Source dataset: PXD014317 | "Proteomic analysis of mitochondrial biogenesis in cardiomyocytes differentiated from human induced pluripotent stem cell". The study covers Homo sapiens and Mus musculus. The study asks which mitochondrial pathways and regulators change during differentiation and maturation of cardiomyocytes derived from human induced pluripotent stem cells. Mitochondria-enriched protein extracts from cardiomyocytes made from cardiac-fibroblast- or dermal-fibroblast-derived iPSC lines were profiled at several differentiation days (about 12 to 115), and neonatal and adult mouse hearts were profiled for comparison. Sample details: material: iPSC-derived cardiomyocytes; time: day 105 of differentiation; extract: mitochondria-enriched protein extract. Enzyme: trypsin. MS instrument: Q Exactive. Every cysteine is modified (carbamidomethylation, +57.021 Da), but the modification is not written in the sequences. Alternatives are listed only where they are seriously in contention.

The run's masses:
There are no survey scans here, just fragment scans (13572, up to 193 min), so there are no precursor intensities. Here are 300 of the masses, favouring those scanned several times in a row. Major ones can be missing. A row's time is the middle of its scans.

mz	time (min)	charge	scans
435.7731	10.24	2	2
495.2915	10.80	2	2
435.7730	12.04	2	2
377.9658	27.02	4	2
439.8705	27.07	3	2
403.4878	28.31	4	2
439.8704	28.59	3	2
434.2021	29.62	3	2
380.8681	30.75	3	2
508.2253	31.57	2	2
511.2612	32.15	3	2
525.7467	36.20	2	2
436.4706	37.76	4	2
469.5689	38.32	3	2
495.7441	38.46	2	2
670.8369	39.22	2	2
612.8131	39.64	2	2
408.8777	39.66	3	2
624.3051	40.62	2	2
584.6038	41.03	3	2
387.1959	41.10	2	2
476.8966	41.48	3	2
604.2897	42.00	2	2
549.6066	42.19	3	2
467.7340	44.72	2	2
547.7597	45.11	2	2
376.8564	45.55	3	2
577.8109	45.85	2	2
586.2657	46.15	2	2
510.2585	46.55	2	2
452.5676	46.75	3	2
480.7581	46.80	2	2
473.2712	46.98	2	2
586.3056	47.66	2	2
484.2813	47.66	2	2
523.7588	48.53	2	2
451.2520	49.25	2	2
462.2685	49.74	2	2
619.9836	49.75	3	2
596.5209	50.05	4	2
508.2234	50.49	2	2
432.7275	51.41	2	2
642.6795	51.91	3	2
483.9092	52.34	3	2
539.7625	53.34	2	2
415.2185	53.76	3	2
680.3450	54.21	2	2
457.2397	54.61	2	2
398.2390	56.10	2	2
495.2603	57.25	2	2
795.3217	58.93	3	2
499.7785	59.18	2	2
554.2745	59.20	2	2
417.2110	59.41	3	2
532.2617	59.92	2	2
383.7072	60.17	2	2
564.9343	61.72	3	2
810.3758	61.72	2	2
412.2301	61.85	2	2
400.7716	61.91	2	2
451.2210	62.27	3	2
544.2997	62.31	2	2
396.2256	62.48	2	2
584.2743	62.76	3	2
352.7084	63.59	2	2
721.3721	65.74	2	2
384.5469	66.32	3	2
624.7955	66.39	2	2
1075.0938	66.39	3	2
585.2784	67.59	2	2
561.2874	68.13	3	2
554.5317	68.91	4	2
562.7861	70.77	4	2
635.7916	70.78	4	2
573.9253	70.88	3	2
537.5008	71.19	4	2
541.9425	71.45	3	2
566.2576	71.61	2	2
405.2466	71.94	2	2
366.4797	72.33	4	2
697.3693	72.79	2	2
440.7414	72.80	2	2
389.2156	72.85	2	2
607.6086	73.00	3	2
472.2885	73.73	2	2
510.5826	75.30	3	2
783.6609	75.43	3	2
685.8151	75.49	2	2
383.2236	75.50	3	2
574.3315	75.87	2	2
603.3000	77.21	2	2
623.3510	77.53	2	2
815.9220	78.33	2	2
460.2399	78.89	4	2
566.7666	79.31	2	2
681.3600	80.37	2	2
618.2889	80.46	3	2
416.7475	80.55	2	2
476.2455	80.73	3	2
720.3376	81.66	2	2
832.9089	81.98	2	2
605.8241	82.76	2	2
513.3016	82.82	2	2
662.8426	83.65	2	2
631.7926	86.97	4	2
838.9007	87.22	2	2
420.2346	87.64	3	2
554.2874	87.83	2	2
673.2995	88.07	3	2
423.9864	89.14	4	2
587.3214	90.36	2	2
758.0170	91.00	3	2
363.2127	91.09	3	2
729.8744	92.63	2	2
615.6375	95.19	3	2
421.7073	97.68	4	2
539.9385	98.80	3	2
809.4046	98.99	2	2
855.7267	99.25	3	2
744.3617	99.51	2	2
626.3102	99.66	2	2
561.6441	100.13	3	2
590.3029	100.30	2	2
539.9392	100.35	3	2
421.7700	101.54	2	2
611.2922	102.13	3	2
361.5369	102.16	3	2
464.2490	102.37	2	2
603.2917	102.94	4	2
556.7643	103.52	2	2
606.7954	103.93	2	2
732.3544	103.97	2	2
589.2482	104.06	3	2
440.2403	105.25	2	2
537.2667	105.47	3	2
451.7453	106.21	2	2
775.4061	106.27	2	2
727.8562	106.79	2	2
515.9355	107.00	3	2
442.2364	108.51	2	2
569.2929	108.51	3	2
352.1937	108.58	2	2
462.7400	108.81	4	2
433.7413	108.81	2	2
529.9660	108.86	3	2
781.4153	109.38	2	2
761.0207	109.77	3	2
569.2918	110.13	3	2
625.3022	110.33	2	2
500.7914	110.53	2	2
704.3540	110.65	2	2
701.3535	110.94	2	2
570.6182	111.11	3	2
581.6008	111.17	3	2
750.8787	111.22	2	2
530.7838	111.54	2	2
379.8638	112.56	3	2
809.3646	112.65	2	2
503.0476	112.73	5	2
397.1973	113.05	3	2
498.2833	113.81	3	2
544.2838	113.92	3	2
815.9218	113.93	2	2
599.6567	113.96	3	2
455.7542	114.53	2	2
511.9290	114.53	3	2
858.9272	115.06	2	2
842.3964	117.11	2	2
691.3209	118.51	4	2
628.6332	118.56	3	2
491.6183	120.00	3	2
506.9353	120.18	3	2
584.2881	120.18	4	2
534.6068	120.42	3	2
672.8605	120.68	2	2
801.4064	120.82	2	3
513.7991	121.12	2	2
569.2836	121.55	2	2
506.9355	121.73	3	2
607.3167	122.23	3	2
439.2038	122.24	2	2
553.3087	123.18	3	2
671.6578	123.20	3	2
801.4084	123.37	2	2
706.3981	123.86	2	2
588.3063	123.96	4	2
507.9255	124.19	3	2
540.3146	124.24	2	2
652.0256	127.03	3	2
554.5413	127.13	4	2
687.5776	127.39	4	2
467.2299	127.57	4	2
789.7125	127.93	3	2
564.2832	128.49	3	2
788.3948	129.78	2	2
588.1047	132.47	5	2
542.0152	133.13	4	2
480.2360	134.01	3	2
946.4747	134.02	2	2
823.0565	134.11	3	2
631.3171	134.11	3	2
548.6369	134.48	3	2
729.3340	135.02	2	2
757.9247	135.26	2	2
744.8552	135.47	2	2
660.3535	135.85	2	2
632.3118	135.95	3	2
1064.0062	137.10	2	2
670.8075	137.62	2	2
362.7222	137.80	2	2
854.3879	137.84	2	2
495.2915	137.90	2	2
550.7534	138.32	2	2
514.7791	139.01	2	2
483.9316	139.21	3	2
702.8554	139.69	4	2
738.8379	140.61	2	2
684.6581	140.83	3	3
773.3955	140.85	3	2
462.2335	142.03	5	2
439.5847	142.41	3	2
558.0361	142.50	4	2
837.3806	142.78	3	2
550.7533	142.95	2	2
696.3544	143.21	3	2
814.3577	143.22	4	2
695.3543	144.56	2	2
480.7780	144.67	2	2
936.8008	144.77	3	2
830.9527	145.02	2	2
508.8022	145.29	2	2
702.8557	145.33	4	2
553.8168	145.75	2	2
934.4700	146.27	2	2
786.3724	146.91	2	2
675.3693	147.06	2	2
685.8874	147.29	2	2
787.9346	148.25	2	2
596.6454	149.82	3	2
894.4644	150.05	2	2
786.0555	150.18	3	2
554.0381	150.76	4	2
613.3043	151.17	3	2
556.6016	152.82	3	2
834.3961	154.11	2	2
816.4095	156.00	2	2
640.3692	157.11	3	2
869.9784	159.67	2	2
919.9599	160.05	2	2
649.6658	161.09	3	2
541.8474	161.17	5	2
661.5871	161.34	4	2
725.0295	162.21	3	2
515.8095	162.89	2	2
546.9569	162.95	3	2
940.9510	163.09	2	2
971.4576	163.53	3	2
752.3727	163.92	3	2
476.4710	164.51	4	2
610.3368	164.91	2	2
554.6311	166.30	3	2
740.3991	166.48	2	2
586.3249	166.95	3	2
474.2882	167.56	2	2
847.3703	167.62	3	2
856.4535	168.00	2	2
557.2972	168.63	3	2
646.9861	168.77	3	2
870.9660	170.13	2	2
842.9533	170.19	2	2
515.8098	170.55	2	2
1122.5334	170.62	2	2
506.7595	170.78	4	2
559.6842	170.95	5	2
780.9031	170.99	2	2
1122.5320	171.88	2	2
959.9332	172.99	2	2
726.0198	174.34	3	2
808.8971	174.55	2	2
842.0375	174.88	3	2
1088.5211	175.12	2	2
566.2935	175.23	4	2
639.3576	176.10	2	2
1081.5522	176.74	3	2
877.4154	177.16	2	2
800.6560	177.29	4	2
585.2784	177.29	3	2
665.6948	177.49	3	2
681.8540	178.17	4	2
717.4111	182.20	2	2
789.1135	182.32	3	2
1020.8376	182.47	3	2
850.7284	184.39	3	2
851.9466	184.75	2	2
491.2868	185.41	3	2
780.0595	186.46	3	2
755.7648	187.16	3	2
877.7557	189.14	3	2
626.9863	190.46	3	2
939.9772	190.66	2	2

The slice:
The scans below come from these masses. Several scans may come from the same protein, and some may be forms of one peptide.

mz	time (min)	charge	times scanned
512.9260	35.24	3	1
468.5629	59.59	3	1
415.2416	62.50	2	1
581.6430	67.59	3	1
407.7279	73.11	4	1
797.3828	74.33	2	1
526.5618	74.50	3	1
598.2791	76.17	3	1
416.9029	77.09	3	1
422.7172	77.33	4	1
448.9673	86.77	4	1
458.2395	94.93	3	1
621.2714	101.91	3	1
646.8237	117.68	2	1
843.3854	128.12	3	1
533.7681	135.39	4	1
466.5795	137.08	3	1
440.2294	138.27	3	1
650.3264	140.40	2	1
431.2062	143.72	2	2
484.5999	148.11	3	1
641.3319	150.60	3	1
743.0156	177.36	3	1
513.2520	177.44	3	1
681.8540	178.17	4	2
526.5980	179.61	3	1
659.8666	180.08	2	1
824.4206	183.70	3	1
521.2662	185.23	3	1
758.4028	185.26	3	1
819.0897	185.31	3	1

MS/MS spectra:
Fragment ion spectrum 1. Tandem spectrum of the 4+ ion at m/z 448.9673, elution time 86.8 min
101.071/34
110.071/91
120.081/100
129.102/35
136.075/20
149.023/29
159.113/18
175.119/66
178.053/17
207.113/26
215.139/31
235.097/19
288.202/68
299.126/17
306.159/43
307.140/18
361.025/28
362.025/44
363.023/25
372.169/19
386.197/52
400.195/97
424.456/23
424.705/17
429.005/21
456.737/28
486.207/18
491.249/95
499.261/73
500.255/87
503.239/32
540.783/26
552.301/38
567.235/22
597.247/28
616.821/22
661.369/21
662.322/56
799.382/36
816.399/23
Assigned peaks: y1 = 175.119, y2 = 306.159, y4 = 567.235, b4 = 499.261, b5 = 662.322, b6 = 799.382, b6²⁺ = 400.195, b7²⁺ = 456.737, b8²⁺ = 500.255, y4-CH4SO = 503.239, b8-H2O²⁺ = 491.249, b9-H2O²⁺ = 540.783, imm Q = 101.071, imm H = 110.071, imm Y = 136.075
Possible sequences:
1) NRLDYHISVQNM[+15.9949]MR [fair]
2) NRLDYHISVQNMM[+15.9949]R [speculative]

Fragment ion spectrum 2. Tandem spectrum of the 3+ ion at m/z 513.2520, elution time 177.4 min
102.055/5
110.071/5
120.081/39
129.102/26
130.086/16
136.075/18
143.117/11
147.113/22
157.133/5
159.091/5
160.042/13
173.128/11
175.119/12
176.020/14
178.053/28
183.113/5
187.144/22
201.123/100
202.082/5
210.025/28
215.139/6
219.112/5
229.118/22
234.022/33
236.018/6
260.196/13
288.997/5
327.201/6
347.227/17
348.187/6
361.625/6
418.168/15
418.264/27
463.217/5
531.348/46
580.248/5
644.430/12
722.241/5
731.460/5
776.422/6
Assigned peaks: y1 = 147.113, y2 = 260.196, y3 = 347.227, y4 = 418.264, y5 = 531.348, y6 = 644.430, y7 = 731.460, b2 = 229.118, y1-H2O = 129.102, y1-NH3 = 130.086, a2 = 201.123, internal NS = 202.082
Possible sequences:
1) DLNSDM[+15.9949]DSILASLK [firm]

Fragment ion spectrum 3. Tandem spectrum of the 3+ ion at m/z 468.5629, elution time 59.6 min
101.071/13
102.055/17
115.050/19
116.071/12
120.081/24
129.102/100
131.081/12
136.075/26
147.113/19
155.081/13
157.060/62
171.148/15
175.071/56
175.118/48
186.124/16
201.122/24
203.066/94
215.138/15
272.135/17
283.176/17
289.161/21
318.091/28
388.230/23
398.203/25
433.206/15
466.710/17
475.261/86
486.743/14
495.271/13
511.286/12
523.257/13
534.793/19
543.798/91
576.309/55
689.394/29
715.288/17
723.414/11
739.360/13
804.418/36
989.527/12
Assigned peaks: y1 = 175.118, y2 = 289.161, y3 = 388.230, y4 = 475.261, y5 = 576.309, y6 = 689.394, y7 = 804.418, y9 = 989.527, y9²⁺ = 495.271, y10²⁺ = 543.798, b2 = 203.066, b3 = 318.091, b7 = 715.288, y2-NH3 = 272.135, y10-H2O²⁺ = 534.793, a2 = 175.071, internal PG = 155.081, internal GK = 186.124, internal LT = 215.138, internal PGK = 283.176, internal DPGK = 398.203, internal PGKDL = 511.286
Possible sequences:
1) SDDPGKDLTSVNR [firm]

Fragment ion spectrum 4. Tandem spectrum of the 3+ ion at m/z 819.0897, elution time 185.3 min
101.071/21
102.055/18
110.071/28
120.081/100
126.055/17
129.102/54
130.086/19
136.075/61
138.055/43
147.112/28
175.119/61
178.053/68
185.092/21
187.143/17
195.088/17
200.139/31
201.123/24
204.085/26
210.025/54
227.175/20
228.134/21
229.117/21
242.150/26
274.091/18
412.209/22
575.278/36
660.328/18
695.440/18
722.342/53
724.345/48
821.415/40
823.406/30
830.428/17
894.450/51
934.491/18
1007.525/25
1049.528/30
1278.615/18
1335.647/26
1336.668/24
Assigned peaks: y1 = 175.119, y5 = 575.278, y6 = 722.342, y7 = 821.415, y8 = 934.491, y9 = 1049.528, y11 = 1278.615, y12 = 1335.647, b2 = 195.088, b7 = 724.345, b8 = 823.406, b8²⁺ = 412.209, b9 = 894.450, b10 = 1007.525, internal DI-CO = 201.123, internal II = 227.175, internal DI = 229.117, imm Q = 101.071, imm E = 102.055, imm H = 110.071, imm F = 120.081
Possible sequences:
1) GHMLADVVAIIGTQDIVFGEVDR [firm]

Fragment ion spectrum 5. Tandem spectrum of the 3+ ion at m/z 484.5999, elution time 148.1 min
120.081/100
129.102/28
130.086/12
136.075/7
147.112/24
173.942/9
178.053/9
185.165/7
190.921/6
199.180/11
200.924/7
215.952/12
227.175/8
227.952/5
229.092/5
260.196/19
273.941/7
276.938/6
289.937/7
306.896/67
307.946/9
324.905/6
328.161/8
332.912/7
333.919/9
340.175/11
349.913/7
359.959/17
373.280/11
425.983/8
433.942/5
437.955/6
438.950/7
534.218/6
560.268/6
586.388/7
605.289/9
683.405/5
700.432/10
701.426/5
Assigned peaks: y1 = 147.112, y2 = 260.196, y3 = 373.280, y1-H2O = 129.102, y1-NH3 = 130.086, imm F = 120.081
Possible sequences:
1) KERESSFSQILK [fair]

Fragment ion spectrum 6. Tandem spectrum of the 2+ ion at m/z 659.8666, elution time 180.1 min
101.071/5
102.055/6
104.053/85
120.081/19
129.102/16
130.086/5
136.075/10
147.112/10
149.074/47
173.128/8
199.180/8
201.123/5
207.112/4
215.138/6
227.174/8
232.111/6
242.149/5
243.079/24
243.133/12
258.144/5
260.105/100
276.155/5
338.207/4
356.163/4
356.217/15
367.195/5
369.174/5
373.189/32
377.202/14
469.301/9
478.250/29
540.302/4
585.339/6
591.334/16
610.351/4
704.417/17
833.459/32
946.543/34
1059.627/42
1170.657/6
Assigned peaks: y1 = 147.112, y2 = 276.155, y3 = 377.202, y4 = 478.250, y5 = 591.334, y6 = 704.417, y7 = 833.459, y8 = 946.543, y9 = 1059.627, b2 = 260.105, b3 = 373.189, y1-H2O = 129.102, y1-NH3 = 130.086, y2-H2O = 258.144, y10-NH3 = 1170.657, y10-H2O²⁺ = 585.339, b2-NH3 = 243.079, b3-NH3 = 356.163, a2 = 232.111, internal LL-CO = 199.180, internal IT = 215.138, internal LL = 227.174, internal QL = 242.149, internal LE = 243.133, internal LLE-H2O = 338.207, internal LLE = 356.217, internal LLEI = 469.301, imm Q = 101.071, imm E = 102.055, imm M = 104.053
Possible sequences:
1) MQLLEIITTEK [firm]

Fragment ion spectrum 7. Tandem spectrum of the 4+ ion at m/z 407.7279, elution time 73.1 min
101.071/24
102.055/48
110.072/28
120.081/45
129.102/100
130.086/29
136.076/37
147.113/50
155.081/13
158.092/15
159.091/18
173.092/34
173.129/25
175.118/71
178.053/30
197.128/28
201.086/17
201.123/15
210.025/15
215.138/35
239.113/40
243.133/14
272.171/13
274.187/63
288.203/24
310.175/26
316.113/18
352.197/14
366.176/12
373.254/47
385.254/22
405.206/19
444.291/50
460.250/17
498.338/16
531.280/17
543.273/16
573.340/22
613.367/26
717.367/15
Assigned peaks: y1 = 175.118, y2 = 274.187, y3 = 373.254, y4 = 444.291, b2 = 239.113, b3 = 352.197, b10²⁺ = 543.273, y1-NH3 = 158.092, imm H = 110.072, imm Y = 136.076
Possible sequences:
1) THINYGVKGDVAVVR [firm]

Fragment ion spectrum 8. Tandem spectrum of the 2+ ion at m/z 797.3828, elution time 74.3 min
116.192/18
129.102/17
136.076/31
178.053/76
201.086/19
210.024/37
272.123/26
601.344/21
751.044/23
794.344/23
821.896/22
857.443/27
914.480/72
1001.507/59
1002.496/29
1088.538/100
Assigned peaks: y7 = 601.344, y11 = 857.443, y12 = 914.480, y13 = 1001.507, y14 = 1088.538, b2 = 201.086, b3 = 272.123, imm Y = 136.076
Possible sequences:
1) EAAAYSSGGGAAGAGLAGR [good]

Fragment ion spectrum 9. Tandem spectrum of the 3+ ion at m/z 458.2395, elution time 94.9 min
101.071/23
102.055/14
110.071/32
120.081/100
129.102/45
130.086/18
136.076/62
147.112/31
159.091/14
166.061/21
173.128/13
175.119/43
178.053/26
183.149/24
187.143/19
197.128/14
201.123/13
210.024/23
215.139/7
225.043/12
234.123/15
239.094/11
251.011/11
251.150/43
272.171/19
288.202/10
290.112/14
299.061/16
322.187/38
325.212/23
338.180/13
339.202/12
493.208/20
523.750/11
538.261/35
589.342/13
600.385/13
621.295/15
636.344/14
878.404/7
Assigned peaks: y1 = 175.119, y2 = 322.187, y4 = 538.261, b2 = 251.150, b5 = 589.342, y5-CH4SO = 621.295, internal PLQ = 339.202, imm Q = 101.071, imm E = 102.055, imm H = 110.071, imm F = 120.081
Possible sequences:
1) IHPLQVM[+15.9949]SEFR [firm]

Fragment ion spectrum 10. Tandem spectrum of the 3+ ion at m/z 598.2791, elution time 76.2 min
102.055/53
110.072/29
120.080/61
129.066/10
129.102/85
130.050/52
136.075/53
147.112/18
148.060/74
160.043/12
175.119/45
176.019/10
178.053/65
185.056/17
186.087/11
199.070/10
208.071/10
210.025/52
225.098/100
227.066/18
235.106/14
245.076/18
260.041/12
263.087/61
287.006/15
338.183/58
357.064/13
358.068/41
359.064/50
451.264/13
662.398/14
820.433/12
Assigned peaks: y1 = 148.060, y2 = 263.087, b2 = 225.098, b3 = 338.183, b4 = 451.264, y1-H2O = 130.050, y2-H2O = 245.076, imm E = 102.055, imm H = 110.072
Possible sequences:
1) SHLIDKGM[+15.9949]LTSTTEDE [good]

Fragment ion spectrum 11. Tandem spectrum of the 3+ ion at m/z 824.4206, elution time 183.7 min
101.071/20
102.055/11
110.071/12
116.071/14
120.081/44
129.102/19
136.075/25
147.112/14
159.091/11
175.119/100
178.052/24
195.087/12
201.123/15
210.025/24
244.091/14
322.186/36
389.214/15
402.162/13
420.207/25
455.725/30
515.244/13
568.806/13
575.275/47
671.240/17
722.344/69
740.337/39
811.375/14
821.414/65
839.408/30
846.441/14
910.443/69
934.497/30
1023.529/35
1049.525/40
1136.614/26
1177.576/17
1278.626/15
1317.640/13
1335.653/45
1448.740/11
Relative to scan 4, this peptide measures about 15.99 Da heavier. Shared peaks include scan 4's y1, y5, y6, y7, y8, y9, y11 and y12. Shifted by that mass, divided by the ion's charge: that scan's b7 to 740.337, b8 to 839.408, b8²⁺ to 420.207, b9 to 910.443, b10 to 1023.529.
Assigned peaks: y1 = 175.119, y3 = 389.214, y5 = 575.275, y6 = 722.344, y7 = 821.414, y8 = 934.497, y9 = 1049.525, y10 = 1177.576, y11 = 1278.626, y12 = 1335.653, y13 = 1448.740, b2 = 195.087, b7 = 740.337, b8 = 839.408, b8²⁺ = 420.207, b9 = 910.443, b9²⁺ = 455.725, b10 = 1023.529, b11 = 1136.614, b11²⁺ = 568.806, y12-H2O = 1317.640, b9-CH4SO = 846.441, internal QD = 244.091, internal GTQD = 402.162, imm Q = 101.071, imm E = 102.055, imm H = 110.071, imm F = 120.081
Possible sequences:
1) GHM[+15.9949]LADVVAIIGTQDIVFGEVDR [firm]

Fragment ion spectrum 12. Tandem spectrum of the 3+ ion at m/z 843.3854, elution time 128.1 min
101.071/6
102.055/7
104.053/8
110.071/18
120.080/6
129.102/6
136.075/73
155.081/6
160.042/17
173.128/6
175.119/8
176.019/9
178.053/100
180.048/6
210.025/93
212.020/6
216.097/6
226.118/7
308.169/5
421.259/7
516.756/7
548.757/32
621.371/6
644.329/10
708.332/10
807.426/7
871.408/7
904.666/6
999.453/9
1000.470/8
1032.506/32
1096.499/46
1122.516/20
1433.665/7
Assigned peaks: y1 = 175.119, y6 = 708.332, y7 = 871.408, y9 = 999.453, y10 = 1096.499, y10²⁺ = 548.757, b3 = 308.169, b4 = 421.259, b6 = 621.371, b8 = 807.426, y6-CH4SO = 644.329, y10-CH4SO = 1032.506, y10-CH4SO²⁺ = 516.756, b11-H2O = 1122.516, internal PG = 155.081, internal PGA = 226.118, imm E = 102.055, imm M = 104.053, imm H = 110.071, imm Y = 136.075
Possible sequences:
1) VAHIVTGEMDSYEPGAYTEGVM[+15.9949]R [good]

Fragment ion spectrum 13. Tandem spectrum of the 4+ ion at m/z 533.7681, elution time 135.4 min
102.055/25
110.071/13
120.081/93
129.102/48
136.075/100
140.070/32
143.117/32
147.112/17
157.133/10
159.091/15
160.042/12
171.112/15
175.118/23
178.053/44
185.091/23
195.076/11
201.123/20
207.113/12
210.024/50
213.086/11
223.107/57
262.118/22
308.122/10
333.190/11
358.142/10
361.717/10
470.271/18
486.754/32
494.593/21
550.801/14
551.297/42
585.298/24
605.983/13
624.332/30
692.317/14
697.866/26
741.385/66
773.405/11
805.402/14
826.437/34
Assigned peaks: y1 = 175.118, y8²⁺ = 486.754, y9²⁺ = 550.801, y10²⁺ = 624.332, y11²⁺ = 697.866, y12²⁺ = 741.385, y12³⁺ = 494.593, y14²⁺ = 826.437, y14³⁺ = 551.297, b2-H2O = 213.086, a1 = 102.055, internal GL-CO = 143.117, internal GL = 171.112, internal LS = 201.123, internal NF = 262.118, internal SYG = 308.122, imm F = 120.081, imm Y = 136.075
Possible sequences:
1) ETSYGLSFFKPRPGNFER [good]

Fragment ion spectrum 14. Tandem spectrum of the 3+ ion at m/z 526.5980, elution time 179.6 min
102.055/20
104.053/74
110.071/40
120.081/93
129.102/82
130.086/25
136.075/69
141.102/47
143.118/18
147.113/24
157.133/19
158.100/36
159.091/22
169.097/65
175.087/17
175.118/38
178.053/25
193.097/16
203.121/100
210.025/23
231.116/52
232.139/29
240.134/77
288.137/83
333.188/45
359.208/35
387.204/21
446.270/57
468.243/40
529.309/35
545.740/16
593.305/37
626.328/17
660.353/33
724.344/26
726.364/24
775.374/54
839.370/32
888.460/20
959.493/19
Assigned peaks: y1 = 175.118, y2 = 232.139, y3 = 333.188, y4 = 446.270, y5 = 593.305, y6 = 724.344, y7 = 839.370, b2 = 231.116, b3 = 288.137, b4 = 387.204, b7 = 626.328, y5-CH4SO = 529.309, y7-CH4SO = 775.374, y8-CH4SO = 888.460, y9-CH4SO = 959.493, a2 = 203.121, a4 = 359.208, internal PAA = 240.134, internal PAALD = 468.243, imm M = 104.053
Possible sequences:
1) MVGVPAALDMM[+15.9949]LTGR [good]

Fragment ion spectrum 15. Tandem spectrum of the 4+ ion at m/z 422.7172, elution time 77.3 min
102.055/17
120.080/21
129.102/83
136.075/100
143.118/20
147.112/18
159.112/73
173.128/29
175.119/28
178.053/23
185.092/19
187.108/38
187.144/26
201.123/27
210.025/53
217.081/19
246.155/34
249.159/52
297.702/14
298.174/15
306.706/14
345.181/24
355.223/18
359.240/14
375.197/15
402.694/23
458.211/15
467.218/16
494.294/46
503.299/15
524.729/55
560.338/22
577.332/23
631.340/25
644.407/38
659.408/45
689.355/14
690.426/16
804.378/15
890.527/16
Assigned peaks: y1 = 175.119, y2 = 246.155, y3 = 375.197, y6 = 689.355, y6²⁺ = 345.181, y7 = 804.378, y7²⁺ = 402.694, y8²⁺ = 467.218, y9²⁺ = 524.729, y8-H2O²⁺ = 458.211, imm E = 102.055
Possible sequences:
1) LKLDGLDEDGEKEAR [firm]

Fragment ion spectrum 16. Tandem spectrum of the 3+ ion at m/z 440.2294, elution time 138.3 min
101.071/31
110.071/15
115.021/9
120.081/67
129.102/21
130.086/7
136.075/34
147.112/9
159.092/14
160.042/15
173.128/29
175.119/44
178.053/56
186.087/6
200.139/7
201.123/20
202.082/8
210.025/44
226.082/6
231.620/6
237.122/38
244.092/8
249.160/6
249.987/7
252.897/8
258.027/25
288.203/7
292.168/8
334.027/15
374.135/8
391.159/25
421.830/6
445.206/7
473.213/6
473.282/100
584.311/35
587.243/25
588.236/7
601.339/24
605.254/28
Assigned peaks: y1 = 175.119, y2 = 288.203, y4 = 473.282, y5 = 601.339, b2 = 244.092, b3 = 391.159, b5 = 605.254, y5-NH3 = 584.311, b2-H2O = 226.082, b3-NH3 = 374.135, b5-H2O = 587.243, a1 = 101.071, internal QG = 186.087, imm F = 120.081
Possible sequences:
1) QDFVDLQGQLR [firm]

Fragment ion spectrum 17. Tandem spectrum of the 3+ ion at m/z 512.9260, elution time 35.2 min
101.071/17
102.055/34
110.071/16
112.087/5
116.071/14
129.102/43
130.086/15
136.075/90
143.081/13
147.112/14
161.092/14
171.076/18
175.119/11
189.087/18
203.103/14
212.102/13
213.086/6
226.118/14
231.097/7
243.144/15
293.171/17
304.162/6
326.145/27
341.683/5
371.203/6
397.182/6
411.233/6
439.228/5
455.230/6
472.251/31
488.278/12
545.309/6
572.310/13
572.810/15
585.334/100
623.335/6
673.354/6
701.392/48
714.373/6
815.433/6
Assigned peaks: y1 = 147.112, y4 = 488.278, y5 = 585.334, y5²⁺ = 293.171, y6 = 714.373, y7 = 815.433, b2 = 243.144, b3 = 371.203, b4 = 472.251, y1-H2O = 129.102, y1-NH3 = 130.086, b2-NH3 = 226.118, b4-NH3 = 455.230, internal ST-CO = 161.092, internal ST-H2O = 171.076, internal ST = 189.087, internal TE-CO = 203.103, internal PN = 212.102, internal TE-H2O = 213.086, internal TE = 231.097, internal PNN = 326.145, internal PNNL = 439.228, imm Q = 101.071, imm E = 102.055, imm Y = 136.075
Possible sequences:
1) NKQTYSTEPNNLK [firm]

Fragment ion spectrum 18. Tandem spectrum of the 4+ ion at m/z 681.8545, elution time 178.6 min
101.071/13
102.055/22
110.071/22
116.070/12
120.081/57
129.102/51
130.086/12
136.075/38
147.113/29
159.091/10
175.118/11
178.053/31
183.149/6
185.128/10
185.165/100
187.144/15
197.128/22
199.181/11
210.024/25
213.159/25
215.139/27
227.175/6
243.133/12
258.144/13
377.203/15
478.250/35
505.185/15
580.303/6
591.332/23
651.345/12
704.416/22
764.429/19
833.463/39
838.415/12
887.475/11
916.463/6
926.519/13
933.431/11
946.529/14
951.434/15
Relative to scan 6, the neutral mass is about 1405.67 Da heavier. Shared peaks include scan 6's y1, y3, y4, y5, y6, y7 and y8.
Assigned peaks: y1 = 147.113, y3 = 377.203, y4 = 478.250, y5 = 591.332, y6 = 704.416, y7 = 833.463, y8 = 946.529, y15²⁺ = 887.475, b2 = 213.159, b8 = 951.434, y1-H2O = 129.102, y1-NH3 = 130.086, y2-H2O = 258.144, b8-H2O = 933.431, a2 = 185.165, internal IT-CO = 187.144, internal PV = 197.128, internal LL-CO = 199.181, internal IT = 215.139, internal LL = 227.175, internal LE = 243.133, internal GM[+15.9949]HY = 505.185, imm Q = 101.071, imm E = 102.055, imm H = 110.071, imm F = 120.081, imm Y = 136.075
Possible sequences:
1) VIGM[+15.9949]HYFSPVDKM[+15.9949]QLLEIITTEK [good]

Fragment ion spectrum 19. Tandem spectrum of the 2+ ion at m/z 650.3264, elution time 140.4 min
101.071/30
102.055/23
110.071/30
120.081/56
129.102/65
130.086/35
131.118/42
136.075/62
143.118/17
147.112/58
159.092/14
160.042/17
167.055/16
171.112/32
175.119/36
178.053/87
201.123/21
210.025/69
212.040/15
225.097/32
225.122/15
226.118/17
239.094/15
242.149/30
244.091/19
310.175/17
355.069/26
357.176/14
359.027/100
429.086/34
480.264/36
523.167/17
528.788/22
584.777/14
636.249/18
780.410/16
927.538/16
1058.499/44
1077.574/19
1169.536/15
Assigned peaks: y1 = 147.112, y2 = 310.175, y6 = 780.410, y8 = 1058.499, b2 = 242.149, b3 = 357.176, y1-H2O = 129.102, y1-NH3 = 130.086, y9-NH3 = 1169.536, y9-H2O²⁺ = 584.777, b2-NH3 = 225.122, internal DYED = 523.167, imm Q = 101.071, imm E = 102.055, imm Y = 136.075
Possible sequences:
1) IQDYEDILYK [firm]

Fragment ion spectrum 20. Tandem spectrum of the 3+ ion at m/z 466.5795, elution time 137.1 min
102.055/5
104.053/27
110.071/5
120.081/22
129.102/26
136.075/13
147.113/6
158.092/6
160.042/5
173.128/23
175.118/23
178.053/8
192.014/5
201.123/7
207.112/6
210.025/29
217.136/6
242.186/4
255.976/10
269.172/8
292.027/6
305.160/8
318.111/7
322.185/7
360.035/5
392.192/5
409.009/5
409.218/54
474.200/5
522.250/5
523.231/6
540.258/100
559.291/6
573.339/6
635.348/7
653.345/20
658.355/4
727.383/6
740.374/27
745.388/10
Assigned peaks: y1 = 175.118, y2 = 322.185, y3 = 409.218, y4 = 540.258, y6 = 740.374, b2 = 201.123, b6 = 658.355, y1-NH3 = 158.092, y2-NH3 = 305.160, y3-NH3 = 392.192, y4-H2O = 522.250, y4-NH3 = 523.231, a2 = 173.128, imm M = 104.053, imm F = 120.081
Possible sequences:
1) TVLVMNTVMSFR [firm]

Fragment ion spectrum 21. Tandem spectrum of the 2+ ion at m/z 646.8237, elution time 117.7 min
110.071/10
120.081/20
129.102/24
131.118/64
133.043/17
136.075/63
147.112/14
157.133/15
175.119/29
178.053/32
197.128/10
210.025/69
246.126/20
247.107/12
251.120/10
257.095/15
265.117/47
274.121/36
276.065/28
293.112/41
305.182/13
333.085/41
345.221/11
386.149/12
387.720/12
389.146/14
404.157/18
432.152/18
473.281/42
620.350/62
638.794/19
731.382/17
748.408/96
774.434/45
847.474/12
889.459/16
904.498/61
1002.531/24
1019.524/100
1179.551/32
Assigned peaks: y1 = 175.119, y3 = 345.221, y5 = 473.281, y6 = 620.350, y7 = 748.408, y8 = 847.474, y9 = 904.498, y10 = 1019.524, y11 = 1179.551, b2 = 274.121, b3 = 389.146, y7-NH3 = 731.382, a2 = 246.126, internal CD = 276.065, internal CDG = 333.085, internal CDGV = 432.152, imm F = 120.081, imm C(cam) = 133.043
Possible sequences:
1) ICDGVQFGAGIR [firm]

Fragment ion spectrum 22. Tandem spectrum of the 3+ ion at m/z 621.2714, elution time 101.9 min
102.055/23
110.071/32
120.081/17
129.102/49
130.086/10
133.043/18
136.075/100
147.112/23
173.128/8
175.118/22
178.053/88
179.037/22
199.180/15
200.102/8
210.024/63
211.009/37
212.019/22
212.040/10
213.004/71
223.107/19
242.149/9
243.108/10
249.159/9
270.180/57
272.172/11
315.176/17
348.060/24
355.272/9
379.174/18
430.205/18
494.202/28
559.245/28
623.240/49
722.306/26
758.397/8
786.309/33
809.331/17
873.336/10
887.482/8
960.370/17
Assigned peaks: y1 = 175.118, y3 = 379.174, y4 = 494.202, y5 = 623.240, y6 = 786.309, y7 = 873.336, y8 = 960.370, b3 = 270.180, y3-CH4SO = 315.176, y4-CH4SO = 430.205, y5-CH4SO = 559.245, y6-CH4SO = 722.306, a2 = 129.102, imm E = 102.055, imm C(cam) = 133.043, imm Y = 136.075
Possible sequences:
1) VGLIGSCTNSSYEDM[+15.9949]GR [firm]

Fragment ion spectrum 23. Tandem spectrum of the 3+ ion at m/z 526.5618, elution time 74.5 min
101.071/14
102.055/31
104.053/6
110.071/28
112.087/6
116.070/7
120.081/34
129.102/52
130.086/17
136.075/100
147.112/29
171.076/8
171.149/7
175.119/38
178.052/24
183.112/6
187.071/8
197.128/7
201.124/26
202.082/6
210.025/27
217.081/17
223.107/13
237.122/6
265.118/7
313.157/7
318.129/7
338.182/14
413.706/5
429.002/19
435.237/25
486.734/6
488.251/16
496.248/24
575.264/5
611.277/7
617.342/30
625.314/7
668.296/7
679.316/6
Assigned peaks: y1 = 175.119, y2 = 338.182, y4 = 496.248, y5 = 611.277, y6 = 668.296, b2 = 217.081, b3 = 318.129, imm R-NH3 = 112.087, imm Y = 136.075
Possible sequences:
1) TDTYVTDNGDGTYR [firm]

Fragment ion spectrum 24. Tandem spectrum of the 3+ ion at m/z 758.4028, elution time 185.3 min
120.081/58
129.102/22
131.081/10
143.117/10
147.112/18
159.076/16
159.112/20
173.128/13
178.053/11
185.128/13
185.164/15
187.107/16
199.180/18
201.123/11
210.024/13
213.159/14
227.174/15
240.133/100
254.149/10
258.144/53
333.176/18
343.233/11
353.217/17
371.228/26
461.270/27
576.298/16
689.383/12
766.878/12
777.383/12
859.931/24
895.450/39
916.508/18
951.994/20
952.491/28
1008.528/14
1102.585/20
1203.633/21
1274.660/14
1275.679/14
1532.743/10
Assigned peaks: y1 = 147.112, y3 = 333.176, y4 = 461.270, y5 = 576.298, y6 = 689.383, y8 = 916.508, y9 = 1102.585, y10 = 1203.633, y11 = 1274.660, y13 = 1532.743, y13²⁺ = 766.878, y15²⁺ = 859.931, y16²⁺ = 895.450, y17²⁺ = 951.994, y18²⁺ = 1008.528, b2 = 159.076, b3 = 258.144, b4 = 371.228, y1-H2O = 129.102, b3-H2O = 240.133, b4-H2O = 353.217, a2 = 131.081, a4 = 343.233, internal SV-CO = 159.112, internal LA = 185.128, internal VL-CO = 185.164, internal SV = 187.107, internal LL-CO = 199.180, internal VL = 213.159, internal LL = 227.174, y17²⁺ M+1 = 952.491
Possible sequences:
1) ASVLLASVEEATWNLLDKGEK [firm]

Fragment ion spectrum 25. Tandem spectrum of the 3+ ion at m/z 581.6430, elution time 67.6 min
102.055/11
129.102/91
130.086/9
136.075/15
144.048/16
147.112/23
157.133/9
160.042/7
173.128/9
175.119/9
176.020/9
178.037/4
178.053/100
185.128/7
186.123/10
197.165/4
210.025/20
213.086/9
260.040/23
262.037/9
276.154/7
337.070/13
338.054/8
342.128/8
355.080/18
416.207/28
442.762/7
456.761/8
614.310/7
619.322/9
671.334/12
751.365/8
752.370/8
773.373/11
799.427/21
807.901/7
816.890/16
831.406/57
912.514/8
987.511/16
Assigned peaks: y1 = 147.112, y2 = 276.154, y5 = 619.322, y7 = 831.406, y7²⁺ = 416.207, y13²⁺ = 751.365, y14²⁺ = 807.901, b5 = 614.310, b6 = 671.334, b7 = 799.427, b8 = 912.514, b8²⁺ = 456.761, y1-H2O = 129.102, y1-NH3 = 130.086, internal PDE = 342.128, imm E = 102.055
Possible sequences:
1) KIDQEGKIPDETLEK [firm]

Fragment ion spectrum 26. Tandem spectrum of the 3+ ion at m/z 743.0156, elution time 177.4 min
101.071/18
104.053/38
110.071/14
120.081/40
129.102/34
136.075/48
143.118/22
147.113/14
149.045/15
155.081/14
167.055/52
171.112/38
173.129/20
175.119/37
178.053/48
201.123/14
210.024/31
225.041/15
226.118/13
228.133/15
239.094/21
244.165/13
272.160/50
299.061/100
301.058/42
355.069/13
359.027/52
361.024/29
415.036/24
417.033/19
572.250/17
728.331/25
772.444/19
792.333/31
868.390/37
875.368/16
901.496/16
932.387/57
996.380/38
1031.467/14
Assigned peaks: y1 = 175.119, y4 = 572.250, y6 = 792.333, b2 = 171.112, y6-CH4SO = 728.331, y7-CH4SO = 875.368, y8-CH4SO = 932.387, a2 = 143.118, internal VGA = 228.133, imm Q = 101.071, imm M = 104.053, imm F = 120.081, imm Y = 136.075
Possible sequences:
1) VAAQGFVVGAMTVGM[+15.9949]GYSM[+15.9949]YR [good]

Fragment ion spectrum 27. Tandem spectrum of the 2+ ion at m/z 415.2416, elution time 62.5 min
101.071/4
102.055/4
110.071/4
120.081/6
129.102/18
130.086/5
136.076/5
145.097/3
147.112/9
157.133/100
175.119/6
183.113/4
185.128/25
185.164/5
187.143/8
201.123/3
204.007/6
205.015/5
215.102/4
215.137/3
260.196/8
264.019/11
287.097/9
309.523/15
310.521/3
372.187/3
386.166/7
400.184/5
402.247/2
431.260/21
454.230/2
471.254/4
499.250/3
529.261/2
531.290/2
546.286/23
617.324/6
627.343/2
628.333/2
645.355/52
Assigned peaks: y1 = 147.112, y2 = 260.196, y4 = 431.260, y5 = 546.286, y6 = 645.355, b2 = 185.128, y1-H2O = 129.102, y1-NH3 = 130.086, y5-NH3 = 529.261, y6-H2O = 627.343, y6-NH3 = 628.333, a2 = 157.133, internal VD = 215.102, internal DGN = 287.097, internal VDGN = 386.166, internal DGNL = 400.184
Possible sequences:
1) AIVDGNLK [firm]

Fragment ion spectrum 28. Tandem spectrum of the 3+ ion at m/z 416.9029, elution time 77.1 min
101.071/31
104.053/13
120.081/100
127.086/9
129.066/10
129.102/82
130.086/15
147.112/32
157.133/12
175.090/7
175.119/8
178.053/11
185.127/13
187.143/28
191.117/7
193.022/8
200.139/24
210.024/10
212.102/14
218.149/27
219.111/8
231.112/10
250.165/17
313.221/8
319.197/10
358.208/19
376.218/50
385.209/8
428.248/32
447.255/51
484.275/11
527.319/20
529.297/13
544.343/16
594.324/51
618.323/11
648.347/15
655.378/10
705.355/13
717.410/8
Assigned peaks: y1 = 147.112, y2 = 218.149, y3 = 319.197, y4 = 376.218, y5 = 447.255, y6 = 594.324, b2 = 200.139, b3 = 313.221, b4 = 428.248, b5 = 527.319, b6 = 655.378, y1-H2O = 129.102, y1-NH3 = 130.086, y4-H2O = 358.208, y7-NH3 = 705.355, internal AG = 129.066, internal FA-CO = 191.117, internal FA = 219.111, imm Q = 101.071, imm F = 120.081
Possible sequences:
1) AKLDVQFAGTAK [firm]

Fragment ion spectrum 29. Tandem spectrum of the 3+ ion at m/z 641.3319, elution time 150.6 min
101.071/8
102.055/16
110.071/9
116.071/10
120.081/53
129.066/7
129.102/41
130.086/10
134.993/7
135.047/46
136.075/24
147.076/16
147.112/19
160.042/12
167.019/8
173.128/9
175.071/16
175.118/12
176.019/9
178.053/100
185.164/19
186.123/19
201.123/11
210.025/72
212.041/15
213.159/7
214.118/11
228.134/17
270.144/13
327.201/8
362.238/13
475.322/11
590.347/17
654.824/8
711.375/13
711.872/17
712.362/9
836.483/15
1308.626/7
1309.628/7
Assigned peaks: y1 = 147.112, y3 = 362.238, y4 = 475.322, y5 = 590.347, y7 = 836.483, y11 = 1308.626, y11²⁺ = 654.824, y12²⁺ = 711.375, b2 = 175.071, y1-H2O = 129.102, y1-NH3 = 130.086, b3-H2O = 270.144, b7-NH3 = 712.362, a2 = 147.076, internal LNV = 327.201, imm Q = 101.071, imm F = 120.081, y12²⁺ M+1 = 711.872, y11 M+1 = 1309.628
Possible sequences:
1) SSLNVLDDNQFVDISKK [firm]

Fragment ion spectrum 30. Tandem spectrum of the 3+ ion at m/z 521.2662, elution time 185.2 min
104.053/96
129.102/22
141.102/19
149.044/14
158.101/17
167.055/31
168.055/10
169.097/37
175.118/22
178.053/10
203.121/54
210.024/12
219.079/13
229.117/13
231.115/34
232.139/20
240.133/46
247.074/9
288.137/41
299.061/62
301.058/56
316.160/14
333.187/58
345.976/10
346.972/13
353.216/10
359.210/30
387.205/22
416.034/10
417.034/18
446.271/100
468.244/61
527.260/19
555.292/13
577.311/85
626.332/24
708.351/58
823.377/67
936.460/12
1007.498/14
Against scan 14, the neutral mass is about 16.00 Da lighter. Recurring here: that scan's b2, b3, b4, b7, y1, y2, y3 and y4. Moved by the same mass: scan 14's y5 to 577.311, y6 to 708.351, y7 to 823.377.
Assigned peaks: y1 = 175.118, y2 = 232.139, y3 = 333.187, y4 = 446.271, y5 = 577.311, y6 = 708.351, y7 = 823.377, y8 = 936.460, y9 = 1007.498, b2 = 231.115, b3 = 288.137, b4 = 387.205, b6 = 555.292, b7 = 626.332, y3-NH3 = 316.160, a2 = 203.121, a4 = 359.210, internal PA-CO = 141.102, internal PA = 169.097, internal DM-CO = 219.079, internal LD = 229.117, internal PAA = 240.133, internal DM = 247.074, internal VGVP = 353.216, internal PAALD = 468.244, imm M = 104.053
Possible sequences:
1) MVGVPAALDMMLTGR [firm]

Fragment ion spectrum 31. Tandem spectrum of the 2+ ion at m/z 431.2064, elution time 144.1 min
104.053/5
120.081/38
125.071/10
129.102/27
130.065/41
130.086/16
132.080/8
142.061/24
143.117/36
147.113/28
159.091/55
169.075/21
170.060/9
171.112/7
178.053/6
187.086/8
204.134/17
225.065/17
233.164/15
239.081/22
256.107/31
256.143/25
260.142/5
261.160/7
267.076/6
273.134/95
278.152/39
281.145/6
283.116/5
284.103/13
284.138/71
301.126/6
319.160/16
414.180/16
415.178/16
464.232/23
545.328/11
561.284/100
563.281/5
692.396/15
Assigned peaks: y1 = 147.113, y2 = 204.134, y3 = 261.160, y6 = 561.284, y6²⁺ = 281.145, b3 = 301.126, y1-H2O = 129.102, y1-NH3 = 130.086, b3-H2O = 283.116, a3 = 273.134, imm W = 159.091
Possible sequences:
1) GGWGWGGGK [good]

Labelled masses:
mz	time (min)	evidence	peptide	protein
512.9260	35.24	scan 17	NKQTYSTEPNNLK	RPL28
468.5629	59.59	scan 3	SDDPGKDLTSVNR	SPTB
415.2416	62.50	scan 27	AIVDGNLK	FLNC (or a close relative)
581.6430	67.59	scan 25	KIDQEGKIPDETLEK	ACAD9
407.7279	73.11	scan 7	THINYGVKGDVAVVR	HADHA
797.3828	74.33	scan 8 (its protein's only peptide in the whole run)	EAAAYSSGGGAAGAGLAGR	GATA4 (rests on one peptide)
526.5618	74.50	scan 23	TDTYVTDNGDGTYR	FLNC
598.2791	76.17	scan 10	SHLIDKGM[+15.9949]LTSTTEDE	CDS2
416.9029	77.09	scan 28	AKLDVQFAGTAK	FLNC
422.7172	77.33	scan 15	LKLDGLDEDGEKEAR	LRPAP1
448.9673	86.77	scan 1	NRLDYHISVQNM[+15.9949]MR (site uncertain)	ATP5PB
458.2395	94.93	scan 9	IHPLQVM[+15.9949]SEFR	CTNNA3
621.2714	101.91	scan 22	VGLIGSCTNSSYEDM[+15.9949]GR	Aco2
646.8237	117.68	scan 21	ICDGVQFGAGIR	SAMM50
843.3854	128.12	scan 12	VAHIVTGEMDSYEPGAYTEGVM[+15.9949]R	CTNNA3
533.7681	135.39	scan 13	ETSYGLSFFKPRPGNFER	SAMM50
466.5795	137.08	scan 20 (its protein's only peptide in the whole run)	TVLVMNTVMSFR	DNAH14 (rests on one peptide)
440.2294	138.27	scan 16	QDFVDLQGQLR	Crat
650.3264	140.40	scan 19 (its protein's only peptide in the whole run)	IQDYEDILYK	CCDC141 (rests on one peptide)
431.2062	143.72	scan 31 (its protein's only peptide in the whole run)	GGWGWGGGK	Fbll1 (rests on one peptide)
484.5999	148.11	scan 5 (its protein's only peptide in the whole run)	KERESSFSQILK (uncertain)	C2cd6, if the peptide is right (rests on one peptide)
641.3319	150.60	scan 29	SSLNVLDDNQFVDISKK	CTNNA3
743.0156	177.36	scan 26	VAAQGFVVGAMTVGM[+15.9949]GYSM[+15.9949]YR	HIGD1A
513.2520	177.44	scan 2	DLNSDM[+15.9949]DSILASLK	HADHA
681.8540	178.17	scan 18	VIGM[+15.9949]HYFSPVDKM[+15.9949]QLLEIITTEK	HADHA
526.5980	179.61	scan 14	MVGVPAALDMM[+15.9949]LTGR	HADHA
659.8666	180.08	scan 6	MQLLEIITTEK	HADHA
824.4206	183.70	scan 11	GHM[+15.9949]LADVVAIIGTQDIVFGEVDR	NDUFS2
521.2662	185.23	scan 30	MVGVPAALDMMLTGR	HADHA
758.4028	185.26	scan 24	ASVLLASVEEATWNLLDKGEK	CTNNA3
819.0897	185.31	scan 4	GHMLADVVAIIGTQDIVFGEVDR	NDUFS2

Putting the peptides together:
- Scans 2, 6, 7, 14, 18 and 30: 5 peptides of Trifunctional enzyme subunit alpha, mitochondrial (HADHA, P40939). These scans cover residues 39-53, 191-205, 494-516 and 647-660 of its 763 residues.
- Scans 9, 12, 24 and 29: 4 peptides of Catenin alpha-3 (CTNNA3, Q9UI47). These scans cover residues 55-75, 547-569, 596-612 and 880-890 of its 895 residues.
- Scans 13 and 21: 2 peptides of Sorting and assembly machinery component 50 homolog (SAMM50, Q9Y512). These scans cover residues 169-186 and 456-467 of its 469 residues.
- Scans 23, 27 and 28: 3 peptides of Filamin-C (FLNC, Q14315). These scans cover residues 121-128, 900-911 and 1300-1313 of its 2725 residues. 1 of the peptides could also come from a close relative.